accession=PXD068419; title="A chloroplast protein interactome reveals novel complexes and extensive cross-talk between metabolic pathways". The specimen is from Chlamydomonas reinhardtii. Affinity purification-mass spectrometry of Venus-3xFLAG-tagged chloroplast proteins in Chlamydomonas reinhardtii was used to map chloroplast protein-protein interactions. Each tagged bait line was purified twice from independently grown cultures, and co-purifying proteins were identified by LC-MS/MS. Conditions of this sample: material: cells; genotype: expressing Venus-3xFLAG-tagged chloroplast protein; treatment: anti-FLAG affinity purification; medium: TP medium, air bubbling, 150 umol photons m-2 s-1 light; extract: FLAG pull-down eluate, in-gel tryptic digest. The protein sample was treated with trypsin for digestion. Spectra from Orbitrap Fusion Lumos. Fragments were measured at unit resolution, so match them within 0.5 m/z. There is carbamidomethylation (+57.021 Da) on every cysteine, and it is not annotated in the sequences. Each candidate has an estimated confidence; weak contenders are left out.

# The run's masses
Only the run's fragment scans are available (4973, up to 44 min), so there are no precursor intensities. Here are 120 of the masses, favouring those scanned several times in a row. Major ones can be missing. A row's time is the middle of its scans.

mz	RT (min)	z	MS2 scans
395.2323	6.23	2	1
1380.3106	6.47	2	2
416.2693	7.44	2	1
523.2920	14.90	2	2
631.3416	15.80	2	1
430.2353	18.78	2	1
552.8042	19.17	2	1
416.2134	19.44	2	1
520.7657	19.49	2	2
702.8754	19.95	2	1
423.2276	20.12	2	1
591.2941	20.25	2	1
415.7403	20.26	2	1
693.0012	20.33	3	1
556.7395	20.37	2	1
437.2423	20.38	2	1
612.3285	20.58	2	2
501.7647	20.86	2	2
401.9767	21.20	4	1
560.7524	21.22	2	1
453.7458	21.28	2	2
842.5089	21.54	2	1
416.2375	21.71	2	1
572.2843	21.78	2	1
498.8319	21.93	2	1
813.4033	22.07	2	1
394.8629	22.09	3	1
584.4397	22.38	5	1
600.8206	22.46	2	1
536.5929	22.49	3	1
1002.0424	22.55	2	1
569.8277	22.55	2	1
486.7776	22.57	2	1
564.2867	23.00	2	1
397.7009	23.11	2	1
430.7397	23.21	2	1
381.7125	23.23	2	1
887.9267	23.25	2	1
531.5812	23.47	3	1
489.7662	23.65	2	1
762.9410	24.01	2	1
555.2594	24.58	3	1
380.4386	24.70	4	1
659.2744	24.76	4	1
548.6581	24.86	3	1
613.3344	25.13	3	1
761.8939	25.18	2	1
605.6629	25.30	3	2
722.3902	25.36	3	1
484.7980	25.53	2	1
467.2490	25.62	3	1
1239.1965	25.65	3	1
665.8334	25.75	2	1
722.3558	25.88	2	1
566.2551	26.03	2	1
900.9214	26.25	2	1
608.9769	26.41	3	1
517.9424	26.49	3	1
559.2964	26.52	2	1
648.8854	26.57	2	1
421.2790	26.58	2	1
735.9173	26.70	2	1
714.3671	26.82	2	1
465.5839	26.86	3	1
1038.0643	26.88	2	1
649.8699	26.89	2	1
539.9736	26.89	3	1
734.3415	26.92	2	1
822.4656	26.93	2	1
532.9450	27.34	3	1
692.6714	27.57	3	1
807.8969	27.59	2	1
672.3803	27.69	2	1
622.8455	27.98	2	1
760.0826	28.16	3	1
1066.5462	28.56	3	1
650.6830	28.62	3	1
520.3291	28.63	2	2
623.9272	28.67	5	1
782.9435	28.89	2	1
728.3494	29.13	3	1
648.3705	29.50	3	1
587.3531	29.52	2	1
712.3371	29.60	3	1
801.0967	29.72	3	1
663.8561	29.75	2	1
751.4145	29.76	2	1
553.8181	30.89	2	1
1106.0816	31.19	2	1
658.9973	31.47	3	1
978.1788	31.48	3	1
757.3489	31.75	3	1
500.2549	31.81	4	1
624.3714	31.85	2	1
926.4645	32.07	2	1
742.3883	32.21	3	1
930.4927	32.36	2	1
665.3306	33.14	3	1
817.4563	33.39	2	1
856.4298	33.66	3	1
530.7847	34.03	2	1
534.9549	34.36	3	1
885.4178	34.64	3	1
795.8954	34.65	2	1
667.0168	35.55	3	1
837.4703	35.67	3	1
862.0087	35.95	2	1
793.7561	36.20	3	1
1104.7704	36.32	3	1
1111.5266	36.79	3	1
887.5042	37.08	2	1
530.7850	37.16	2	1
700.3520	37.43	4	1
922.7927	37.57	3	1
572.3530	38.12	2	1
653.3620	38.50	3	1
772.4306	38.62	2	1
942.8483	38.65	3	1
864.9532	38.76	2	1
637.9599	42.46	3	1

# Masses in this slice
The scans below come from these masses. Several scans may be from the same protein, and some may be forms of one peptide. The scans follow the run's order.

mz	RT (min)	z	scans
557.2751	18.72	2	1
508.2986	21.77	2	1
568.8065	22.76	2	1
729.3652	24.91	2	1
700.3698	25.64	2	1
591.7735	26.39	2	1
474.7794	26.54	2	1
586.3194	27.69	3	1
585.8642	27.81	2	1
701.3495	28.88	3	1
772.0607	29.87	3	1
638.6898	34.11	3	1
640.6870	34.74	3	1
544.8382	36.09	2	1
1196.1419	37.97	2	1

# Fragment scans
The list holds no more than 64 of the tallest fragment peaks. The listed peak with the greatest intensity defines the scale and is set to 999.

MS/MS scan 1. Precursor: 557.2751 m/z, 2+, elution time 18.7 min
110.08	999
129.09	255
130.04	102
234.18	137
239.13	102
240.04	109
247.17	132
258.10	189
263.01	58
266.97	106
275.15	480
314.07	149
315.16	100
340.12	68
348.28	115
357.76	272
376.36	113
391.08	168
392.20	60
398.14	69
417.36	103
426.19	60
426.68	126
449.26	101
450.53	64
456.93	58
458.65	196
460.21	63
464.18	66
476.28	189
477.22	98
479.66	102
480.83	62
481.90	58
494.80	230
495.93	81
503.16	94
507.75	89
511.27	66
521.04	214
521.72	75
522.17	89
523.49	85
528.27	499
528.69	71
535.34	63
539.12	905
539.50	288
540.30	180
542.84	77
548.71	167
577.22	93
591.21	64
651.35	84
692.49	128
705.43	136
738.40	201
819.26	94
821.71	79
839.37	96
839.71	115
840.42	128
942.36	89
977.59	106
Best match: HHTPLHKDE (0.95)
Source protein: Uncharacterized protein (CHLRE_09g388200v5, A8IZK3)
Assignments: a2 = 247.17 | y2 = 263.01 | b2 = 275.15 | a3 = 348.28 | y3 = 391.08 | y3 M+1 = 392.20 | y4-NH3 = 511.27 | y4 = 528.27 | b6-H2O = 705.43 | y6 = 738.40 | y7 = 839.37

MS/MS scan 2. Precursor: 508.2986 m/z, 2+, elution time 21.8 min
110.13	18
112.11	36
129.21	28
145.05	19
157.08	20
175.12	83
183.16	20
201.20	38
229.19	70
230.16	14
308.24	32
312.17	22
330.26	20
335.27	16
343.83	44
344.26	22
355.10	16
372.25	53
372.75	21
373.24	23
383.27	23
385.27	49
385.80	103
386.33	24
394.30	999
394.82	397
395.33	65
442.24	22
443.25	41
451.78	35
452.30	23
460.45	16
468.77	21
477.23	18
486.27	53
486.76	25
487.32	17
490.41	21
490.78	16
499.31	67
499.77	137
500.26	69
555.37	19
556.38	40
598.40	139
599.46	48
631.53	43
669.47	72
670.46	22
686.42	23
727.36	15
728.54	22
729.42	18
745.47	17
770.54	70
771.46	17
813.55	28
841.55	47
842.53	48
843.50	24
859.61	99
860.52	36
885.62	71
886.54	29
Best match: no reliable match

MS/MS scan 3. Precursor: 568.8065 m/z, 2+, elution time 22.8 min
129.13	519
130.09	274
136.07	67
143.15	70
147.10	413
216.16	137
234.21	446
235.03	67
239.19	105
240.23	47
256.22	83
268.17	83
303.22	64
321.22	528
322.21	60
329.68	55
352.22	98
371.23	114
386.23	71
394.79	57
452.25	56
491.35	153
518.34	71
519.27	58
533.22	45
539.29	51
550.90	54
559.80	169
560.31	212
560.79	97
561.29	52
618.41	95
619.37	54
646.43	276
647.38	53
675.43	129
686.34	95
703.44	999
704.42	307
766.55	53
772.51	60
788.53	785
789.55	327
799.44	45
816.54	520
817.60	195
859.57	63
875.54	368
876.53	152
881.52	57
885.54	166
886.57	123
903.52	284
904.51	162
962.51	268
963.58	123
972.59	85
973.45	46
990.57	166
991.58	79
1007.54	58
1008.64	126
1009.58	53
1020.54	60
Best match: VRDFQGISSK (0.99)
Source protein: Large ribosomal subunit protein uL5c (rpl5, Q8HTL1)
Assignments: y1-H2O = 129.13 | y1 = 147.10 | y2-H2O = 216.16 | y2 = 234.21 | b2-NH3 = 239.19 | b2 = 256.22 | y3-H2O = 303.22 | y3 = 321.22 | b6²⁺ = 352.22 | b3 = 371.23 | y5 = 491.35 | b4 = 518.34 | precursor-H2O²⁺ = 559.80 | a5 = 618.41 | b5 = 646.43 | b5 M+1 = 647.38 | a6 = 675.43 | b6-NH3 = 686.34 | b6 = 703.44 | b6 M+1 = 704.42 | y7 = 766.55 | b7-NH3 = 799.44 | b7 = 816.54 | b7 M+1 = 817.60 | y8 = 881.52 | b8-H2O = 885.54 | b8 = 903.52 | b8 M+1 = 904.51 | b9-H2O = 972.59 | b9 = 990.57 | b9 M+1 = 991.58 | y9-NH3 = 1020.54

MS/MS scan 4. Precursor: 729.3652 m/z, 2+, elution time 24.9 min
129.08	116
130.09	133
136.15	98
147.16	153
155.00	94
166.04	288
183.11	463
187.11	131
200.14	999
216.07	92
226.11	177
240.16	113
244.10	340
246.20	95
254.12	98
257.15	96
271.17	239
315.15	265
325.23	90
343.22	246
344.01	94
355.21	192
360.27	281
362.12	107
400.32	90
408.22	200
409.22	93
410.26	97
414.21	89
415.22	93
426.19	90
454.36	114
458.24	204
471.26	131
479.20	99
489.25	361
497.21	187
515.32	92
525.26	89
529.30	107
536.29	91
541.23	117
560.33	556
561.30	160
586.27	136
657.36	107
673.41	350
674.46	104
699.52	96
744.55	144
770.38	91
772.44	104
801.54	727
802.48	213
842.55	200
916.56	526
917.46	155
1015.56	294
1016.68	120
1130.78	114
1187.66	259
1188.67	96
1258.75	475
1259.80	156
Best match: AQAGDVDGAIAENVK (0.99)
Source protein: Carbonic anhydrase (beta-CA2, Q39590)
Assignments: y1-H2O = 129.08 | y1-NH3 = 130.09 | y1 = 147.16 | b2-NH3 = 183.11 | b2 = 200.14 | y2 = 246.20 | b3-NH3 = 254.12 | b3 = 271.17 | y3-NH3 = 343.22 | y3 = 360.27 | a5 = 415.22 | b5-NH3 = 426.19 | y4-H2O = 471.26 | y4 = 489.25 | b6-NH3 = 525.26 | y5 = 560.33 | y5 M+1 = 561.30 | b7 = 657.36 | y6 = 673.41 | y6 M+1 = 674.46 | y7 = 744.55 | y8 = 801.54 | y8 M+1 = 802.48 | y9 = 916.56 | y9 M+1 = 917.46 | y10 = 1015.56 | y10 M+1 = 1016.68 | y12 = 1187.66 | y12 M+1 = 1188.67 | y13 = 1258.75 | y13 M+1 = 1259.80

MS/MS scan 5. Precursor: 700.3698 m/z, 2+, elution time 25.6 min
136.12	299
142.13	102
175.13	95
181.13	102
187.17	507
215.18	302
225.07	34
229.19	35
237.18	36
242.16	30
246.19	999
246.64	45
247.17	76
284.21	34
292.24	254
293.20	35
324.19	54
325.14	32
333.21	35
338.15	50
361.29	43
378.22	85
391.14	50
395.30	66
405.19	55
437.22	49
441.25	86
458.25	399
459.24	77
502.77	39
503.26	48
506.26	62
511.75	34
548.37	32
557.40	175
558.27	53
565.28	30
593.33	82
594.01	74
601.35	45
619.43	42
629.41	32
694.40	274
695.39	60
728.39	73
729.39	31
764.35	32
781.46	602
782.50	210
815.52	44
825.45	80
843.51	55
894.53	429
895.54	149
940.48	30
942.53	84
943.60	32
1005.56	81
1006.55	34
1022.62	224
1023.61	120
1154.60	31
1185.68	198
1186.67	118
Best match: TLYQLSHVPDAR (0.99)
Source protein: Rhodanese domain-containing protein (CHLRE_01g028950v5, A0A2K3E6L6)
Assignments: imm Y = 136.12 | y1 = 175.13 | a2 = 187.17 | b2 = 215.18 | y2-NH3 = 229.19 | y2 = 246.19 | y3 = 361.29 | b3 = 378.22 | y4-NH3 = 441.25 | y4 = 458.25 | y4 M+1 = 459.24 | b4 = 506.26 | y5 = 557.40 | y5 M+1 = 558.27 | y10²⁺ = 593.33 | b5-H2O = 601.35 | b5 = 619.43 | y6 = 694.40 | y6 M+1 = 695.39 | y7-NH3 = 764.35 | y7 = 781.46 | y7 M+1 = 782.50 | a7 = 815.52 | b7-H2O = 825.45 | b7 = 843.51 | y8 = 894.53 | y8 M+1 = 895.54 | b8 = 942.53 | b8 M+1 = 943.60 | y9-NH3 = 1005.56 | y9-NH3 M+1 = 1006.55 | y9 = 1022.62 | y9 M+1 = 1023.61 | b10 = 1154.60 | y10 = 1185.68 | y10 M+1 = 1186.67

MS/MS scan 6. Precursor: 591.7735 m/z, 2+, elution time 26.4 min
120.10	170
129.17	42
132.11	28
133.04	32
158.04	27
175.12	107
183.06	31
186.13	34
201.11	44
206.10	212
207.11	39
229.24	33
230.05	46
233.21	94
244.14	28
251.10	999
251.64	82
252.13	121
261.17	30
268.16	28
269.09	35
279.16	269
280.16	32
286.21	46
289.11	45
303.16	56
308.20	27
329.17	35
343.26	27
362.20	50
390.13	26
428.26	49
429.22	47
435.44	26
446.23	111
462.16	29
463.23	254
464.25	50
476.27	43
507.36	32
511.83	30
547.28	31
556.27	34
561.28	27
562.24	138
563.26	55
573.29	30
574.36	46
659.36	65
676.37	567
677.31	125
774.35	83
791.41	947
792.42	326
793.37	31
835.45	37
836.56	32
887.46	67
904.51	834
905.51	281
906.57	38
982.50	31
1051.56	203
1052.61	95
Best match: MFIDNVCQR (0.99)
Source protein: C-type lectin domain-containing protein (CHLRE_03g155750v5, A0A2K3DW02)
Assignments: imm F = 120.10 | y1-NH3 = 158.04 | y1 = 175.12 | a2 = 251.10 | b2-H2O = 261.17 | b2 = 279.16 | y2-NH3 = 286.21 | y2 = 303.16 | y3-NH3 = 446.23 | y3 = 463.23 | y3 M+1 = 464.25 | b4 = 507.36 | y4 = 562.24 | y4 M+1 = 563.26 | y5-NH3 = 659.36 | y5 = 676.37 | y5 M+1 = 677.31 | y6-NH3 = 774.35 | y6 = 791.41 | y6 M+1 = 792.42 | y7-NH3 = 887.46 | y7 = 904.51 | y7 M+1 = 905.51 | y8 = 1051.56 | y8 M+1 = 1052.61

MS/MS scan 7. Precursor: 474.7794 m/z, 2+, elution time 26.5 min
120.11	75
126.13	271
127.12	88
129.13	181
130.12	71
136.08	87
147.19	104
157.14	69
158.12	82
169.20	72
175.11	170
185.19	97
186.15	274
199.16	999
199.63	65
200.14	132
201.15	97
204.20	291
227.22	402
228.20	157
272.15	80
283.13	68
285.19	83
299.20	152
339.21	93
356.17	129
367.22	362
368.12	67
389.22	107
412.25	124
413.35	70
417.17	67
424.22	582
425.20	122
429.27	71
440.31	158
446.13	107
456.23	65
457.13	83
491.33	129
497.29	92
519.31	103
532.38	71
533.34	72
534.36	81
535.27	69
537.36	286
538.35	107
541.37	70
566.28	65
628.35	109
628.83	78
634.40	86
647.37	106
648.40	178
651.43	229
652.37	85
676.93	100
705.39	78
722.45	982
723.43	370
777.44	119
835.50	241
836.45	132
Best match: LLANLGYGK (0.99)
Source protein: Pseudouridine synthase RsuA/RluA-like domain-containing protein (CHLRE_07g323550v5, A0A2K3DJ72)
Assignments: y1-H2O = 129.13 | imm Y = 136.08 | y1 = 147.19 | y2-H2O = 186.15 | a2 = 199.16 | y2 = 204.20 | b2 = 227.22 | y3 = 367.22 | y3 M+1 = 368.12 | b4 = 412.25 | y4 = 424.22 | y4 M+1 = 425.20 | y5 = 537.36 | y5 M+1 = 538.35 | y6-NH3 = 634.40 | y6 = 651.43 | y6 M+1 = 652.37 | y7-NH3 = 705.39 | y7 = 722.45 | y7 M+1 = 723.43 | y8 = 835.50 | y8 M+1 = 836.45

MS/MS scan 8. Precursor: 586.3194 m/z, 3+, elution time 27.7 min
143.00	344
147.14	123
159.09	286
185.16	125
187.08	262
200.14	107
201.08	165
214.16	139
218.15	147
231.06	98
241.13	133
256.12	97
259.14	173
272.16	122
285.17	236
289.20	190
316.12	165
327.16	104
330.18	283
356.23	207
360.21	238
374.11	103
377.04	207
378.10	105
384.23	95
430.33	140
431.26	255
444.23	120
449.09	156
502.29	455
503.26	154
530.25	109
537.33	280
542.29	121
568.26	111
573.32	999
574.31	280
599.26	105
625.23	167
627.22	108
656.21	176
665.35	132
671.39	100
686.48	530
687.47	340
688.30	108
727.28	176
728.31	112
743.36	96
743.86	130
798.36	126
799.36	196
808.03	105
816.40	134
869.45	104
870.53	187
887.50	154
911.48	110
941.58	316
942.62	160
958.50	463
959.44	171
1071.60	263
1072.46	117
Best match: AAEEEASKAALIAAAAAAK (0.99)
Source protein: Uncharacterized protein (CHLRE_03g192400v5, A0A2K3DYE4)
Assignments: b2 = 143.00 | y1 = 147.14 | y2-H2O = 200.14 | y2-NH3 or b4²⁺ = 201.08 | y2 = 218.15 | b3 = 272.16 | y3 = 289.20 | y4 = 360.21 | y5 = 431.26 | b9²⁺ = 444.23 | y6 = 502.29 | y6 M+1 = 503.26 | b5 = 530.25 | y7 = 573.32 | y7 M+1 = 574.31 | y8 = 686.48 | y16²⁺ = 743.36 | b8-H2O = 798.36 | y17²⁺ = 808.03 | b8 = 816.40 | y10 = 870.53 | b9 = 887.50 | y11 = 941.58 | y11 M+1 = 942.62 | b10 = 958.50 | b10 M+1 = 959.44 | b11 = 1071.60 | b11 M+1 = 1072.46

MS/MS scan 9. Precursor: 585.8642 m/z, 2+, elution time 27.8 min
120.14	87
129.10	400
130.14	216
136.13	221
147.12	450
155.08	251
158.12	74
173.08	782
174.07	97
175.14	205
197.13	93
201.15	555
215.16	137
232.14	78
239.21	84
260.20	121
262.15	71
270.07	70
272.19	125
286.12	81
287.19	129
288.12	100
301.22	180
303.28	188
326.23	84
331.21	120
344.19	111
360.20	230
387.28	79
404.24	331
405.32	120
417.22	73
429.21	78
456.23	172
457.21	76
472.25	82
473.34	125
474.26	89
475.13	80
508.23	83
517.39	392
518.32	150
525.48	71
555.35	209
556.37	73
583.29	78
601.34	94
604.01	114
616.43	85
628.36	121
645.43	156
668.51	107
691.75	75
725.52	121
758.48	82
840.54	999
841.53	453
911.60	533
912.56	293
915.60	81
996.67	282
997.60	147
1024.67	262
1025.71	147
Best match: VRISVLGDALK (0.99)
Source protein: Uncharacterized protein (CHLRE_05g234637v5, A8JE07)
Assignments: y1-H2O = 129.10 | y1 = 147.12 | b2-NH3 = 239.21 | y2 = 260.20 | y3 = 331.21 | y4-NH3 = 429.21 | b4 = 456.23 | b5 = 555.35 | b5 M+1 = 556.37 | y6 = 616.43 | b6 = 668.51 | b7 = 725.52 | b8 = 840.54 | b8 M+1 = 841.53 | b9 = 911.60 | b9 M+1 = 912.56 | y9 = 915.60 | a10 = 996.67 | b10 = 1024.67 | b10 M+1 = 1025.71

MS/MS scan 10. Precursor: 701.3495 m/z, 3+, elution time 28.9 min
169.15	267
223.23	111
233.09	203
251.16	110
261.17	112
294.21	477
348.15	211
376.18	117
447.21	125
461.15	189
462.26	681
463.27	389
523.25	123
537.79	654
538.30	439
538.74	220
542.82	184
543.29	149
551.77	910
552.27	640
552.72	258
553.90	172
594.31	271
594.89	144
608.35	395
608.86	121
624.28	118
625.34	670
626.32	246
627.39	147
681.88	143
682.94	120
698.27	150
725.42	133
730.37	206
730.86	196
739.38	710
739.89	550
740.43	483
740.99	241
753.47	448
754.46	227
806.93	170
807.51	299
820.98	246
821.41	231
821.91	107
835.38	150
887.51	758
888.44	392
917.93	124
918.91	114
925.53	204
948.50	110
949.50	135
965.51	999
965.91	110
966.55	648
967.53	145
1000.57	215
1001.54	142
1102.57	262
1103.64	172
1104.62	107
Best match: GPLAEREPDHIFDYPAFK (0.98)
Source protein: Uncharacterized protein (CHLRE_09g388200v5, A8IZK3)
Assignments: y2 = 294.21 | y4 = 462.26 | b10-H2O²⁺ = 542.82 | b10²⁺ = 551.77 | b11²⁺ = 608.35 | b6 = 624.28 | y5 = 625.34 | y5 M+1 = 626.32 | b12²⁺ = 681.88 | a7 = 725.42 | b13-H2O²⁺ = 730.37 | b13²⁺ = 739.38 | b7 = 753.47 | b7 M+1 = 754.46 | b14²⁺ = 820.98 | y7 = 887.51 | y7 M+1 = 888.44 | y15²⁺ = 917.93 | b9 = 965.51 | y8 = 1000.57 | y8 M+1 = 1001.54 | b10 = 1102.57 | b10 M+1 = 1103.64

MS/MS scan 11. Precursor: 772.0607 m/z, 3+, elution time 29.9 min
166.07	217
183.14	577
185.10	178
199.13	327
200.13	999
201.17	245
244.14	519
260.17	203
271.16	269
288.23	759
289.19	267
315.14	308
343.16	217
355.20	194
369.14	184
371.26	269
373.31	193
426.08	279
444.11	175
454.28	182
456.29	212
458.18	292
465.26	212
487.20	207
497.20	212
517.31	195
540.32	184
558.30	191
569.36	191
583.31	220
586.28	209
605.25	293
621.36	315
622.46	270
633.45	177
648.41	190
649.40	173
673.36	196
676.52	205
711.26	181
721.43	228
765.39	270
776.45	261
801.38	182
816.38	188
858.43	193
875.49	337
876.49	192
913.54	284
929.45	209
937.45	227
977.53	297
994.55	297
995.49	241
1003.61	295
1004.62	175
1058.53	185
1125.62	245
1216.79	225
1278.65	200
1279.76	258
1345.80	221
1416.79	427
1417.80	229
Relative to scan 4, the neutral mass is about 856.44 Da heavier. Recurring here: that scan's b2 and b3. Moved by the same mass: that scan's y1 to 1003.61 (y8 here), y3 to 1216.79 (y10 here), y4 to 1345.80 (y11 here), y5 to 1416.79 (y12 here).
Best match: AQAGDVDGAIAENVKVQMEQLK (0.99)
Source protein: Carbonic anhydrase (beta-CA2, Q39590)
Assignments: b2-NH3 = 183.14 | b2 = 200.13 | y2 = 260.17 | b3 = 271.16 | y3-NH3 = 371.26 | y4 = 517.31 | y5 = 648.41 | y11²⁺ = 673.36 | y13²⁺ = 765.39 | y6 = 776.45 | y14²⁺ = 801.38 | y7-NH3 = 858.43 | y7 = 875.49 | y7 M+1 = 876.49 | y8 = 1003.61 | y8 M+1 = 1004.62 | y20²⁺ = 1058.53 | y10 = 1216.79 | y11 = 1345.80 | y12 = 1416.79 | y12 M+1 = 1417.80

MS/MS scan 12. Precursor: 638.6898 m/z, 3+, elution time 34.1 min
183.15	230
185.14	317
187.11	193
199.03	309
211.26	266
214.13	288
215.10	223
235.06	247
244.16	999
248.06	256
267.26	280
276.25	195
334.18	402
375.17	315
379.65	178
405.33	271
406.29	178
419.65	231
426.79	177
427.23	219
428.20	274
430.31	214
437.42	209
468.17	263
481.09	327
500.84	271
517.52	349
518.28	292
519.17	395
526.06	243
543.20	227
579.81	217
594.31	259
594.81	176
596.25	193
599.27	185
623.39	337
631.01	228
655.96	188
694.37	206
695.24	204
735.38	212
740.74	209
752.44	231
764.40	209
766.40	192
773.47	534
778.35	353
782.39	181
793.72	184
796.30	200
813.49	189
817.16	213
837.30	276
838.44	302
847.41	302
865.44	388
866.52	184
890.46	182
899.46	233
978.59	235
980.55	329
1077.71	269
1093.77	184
Best match: IAPHVVFTLVFM(ox)DALPK (0.99)
Source protein: Mitochondrial substrate carrier protein (CHLRE_16g672650v5, A0A2K3CVN0)
Assignments: b2 = 185.14 | y2 = 244.16 | y4 = 428.20 | y5 = 543.20 | b7 = 764.40 | y14²⁺ = 817.16 | y7 = 837.30 | b8-H2O = 847.41 | b8 or y15²⁺ = 865.44 | b9 = 978.59 | b10 = 1077.71

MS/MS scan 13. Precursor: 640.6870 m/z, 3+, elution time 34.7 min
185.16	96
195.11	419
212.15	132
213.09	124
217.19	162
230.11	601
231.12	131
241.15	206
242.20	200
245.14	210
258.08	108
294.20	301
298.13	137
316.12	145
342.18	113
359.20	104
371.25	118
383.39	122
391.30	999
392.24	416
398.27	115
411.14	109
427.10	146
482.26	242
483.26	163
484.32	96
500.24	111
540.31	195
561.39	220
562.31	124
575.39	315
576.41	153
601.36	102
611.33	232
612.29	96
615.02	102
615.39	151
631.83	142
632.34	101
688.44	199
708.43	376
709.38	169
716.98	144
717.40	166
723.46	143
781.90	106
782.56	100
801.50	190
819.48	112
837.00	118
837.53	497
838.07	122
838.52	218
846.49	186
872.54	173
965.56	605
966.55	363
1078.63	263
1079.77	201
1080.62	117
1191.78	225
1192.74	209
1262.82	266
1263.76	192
Best match: TQEEGLALLKEFGLPFK (0.99)
Source protein: Large ribosomal subunit protein uL5c (rpl5, Q8HTL1)
Assignments: b2-H2O = 212.15 | b2 = 230.11 | y2 = 294.20 | b3-NH3 = 342.18 | b3 = 359.20 | y3 = 391.30 | y10³⁺ = 398.27 | y9²⁺ = 540.31 | y5 = 561.39 | y11²⁺ = 631.83 | y12²⁺ = 688.44 | y6 = 708.43 | y6 M+1 = 709.38 | y13²⁺ = 716.98 | y7-H2O = 819.48 | y7 = 837.53 | y8 = 965.56 | y8 M+1 = 966.55 | y9 = 1078.63 | y9 M+1 = 1079.77 | y10 = 1191.78 | y10 M+1 = 1192.74 | y11 = 1262.82 | y11 M+1 = 1263.76

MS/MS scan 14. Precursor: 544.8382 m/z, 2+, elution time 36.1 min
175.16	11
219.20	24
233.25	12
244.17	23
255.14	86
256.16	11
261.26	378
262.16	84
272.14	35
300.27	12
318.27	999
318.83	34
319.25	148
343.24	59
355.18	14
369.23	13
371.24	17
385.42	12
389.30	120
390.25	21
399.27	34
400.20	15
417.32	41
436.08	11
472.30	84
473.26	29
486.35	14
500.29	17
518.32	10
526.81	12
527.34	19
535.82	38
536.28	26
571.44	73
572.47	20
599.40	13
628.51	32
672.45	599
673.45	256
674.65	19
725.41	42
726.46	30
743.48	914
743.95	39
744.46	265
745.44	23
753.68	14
Best match: unidentified

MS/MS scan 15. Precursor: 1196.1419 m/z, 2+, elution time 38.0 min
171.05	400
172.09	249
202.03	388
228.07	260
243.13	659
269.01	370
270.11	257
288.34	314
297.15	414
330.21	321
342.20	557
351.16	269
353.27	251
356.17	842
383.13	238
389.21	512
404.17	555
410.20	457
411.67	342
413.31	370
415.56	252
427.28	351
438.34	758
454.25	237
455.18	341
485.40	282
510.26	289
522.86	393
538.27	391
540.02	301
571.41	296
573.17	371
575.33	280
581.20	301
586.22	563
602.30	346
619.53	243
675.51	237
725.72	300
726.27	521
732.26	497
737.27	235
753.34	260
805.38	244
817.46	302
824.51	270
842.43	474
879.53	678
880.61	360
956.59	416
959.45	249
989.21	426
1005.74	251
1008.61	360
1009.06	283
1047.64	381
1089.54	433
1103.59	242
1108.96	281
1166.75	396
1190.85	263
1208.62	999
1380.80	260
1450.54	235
Best match: VAGNIVTNEITASLEFGTAVLGSK (0.90)
Source protein: Carbonic anhydrase (beta-CA2, Q39590)
Assignments: b2 = 171.05 | b3 = 228.07 | b4 = 342.20 | y4 = 404.17 | b5 = 455.18 | y5-H2O = 485.40 | y7 = 675.51 | y8 = 732.26 | y9 = 879.53 | y9 M+1 = 880.61 | y10 = 1008.61 | y11-H2O = 1103.59 | y12 = 1208.62 | y14 = 1380.80

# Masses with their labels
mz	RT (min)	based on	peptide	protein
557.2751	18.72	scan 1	HHTPLHKDE	Uncharacterized protein (A8IZK3)
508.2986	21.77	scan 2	not assigned	-
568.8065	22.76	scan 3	VRDFQGISSK	rpl5
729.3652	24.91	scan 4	AQAGDVDGAIAENVK	beta-CA2
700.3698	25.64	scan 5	TLYQLSHVPDAR	Rhodanese domain-containing protein (A0A2K3E6L6)
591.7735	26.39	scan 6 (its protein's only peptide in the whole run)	MFIDNVCQR	C-type lectin domain-containing protein (A0A2K3DW02) (rests on one peptide)
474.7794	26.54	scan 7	LLANLGYGK	Pseudouridine synthase RsuA/RluA-like domain-containing protein (A0A2K3DJ72)
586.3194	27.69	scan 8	AAEEEASKAALIAAAAAAK	Uncharacterized protein (A0A2K3DYE4)
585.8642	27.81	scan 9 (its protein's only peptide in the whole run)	VRISVLGDALK	Uncharacterized protein (A8JE07) (rests on one peptide)
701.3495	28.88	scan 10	GPLAEREPDHIFDYPAFK	Uncharacterized protein (A8IZK3)
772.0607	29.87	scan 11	AQAGDVDGAIAENVKVQMEQLK	beta-CA2
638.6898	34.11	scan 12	IAPHVVFTLVFM(ox)DALPK	Mitochondrial substrate carrier protein (A0A2K3CVN0)
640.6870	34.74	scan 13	TQEEGLALLKEFGLPFK	rpl5
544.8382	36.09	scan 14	not assigned	-
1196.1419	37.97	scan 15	VAGNIVTNEITASLEFGTAVLGSK	beta-CA2

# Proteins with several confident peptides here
- Scans 1 and 10: 2 peptides of Uncharacterized protein (CHLRE_09g388200v5, A8IZK3). These scans cover residues 204-230 of its 230 residues.
- Scans 3 and 13: 2 peptides of Large ribosomal subunit protein uL5c (rpl5, Q8HTL1). These scans cover residues 112-121 and 163-179 of its 179 residues.
- Scans 4, 11 and 15: 3 peptides of Carbonic anhydrase (beta-CA2, Q39590). These scans cover residues 151-174 and 214-235 of its 267 residues.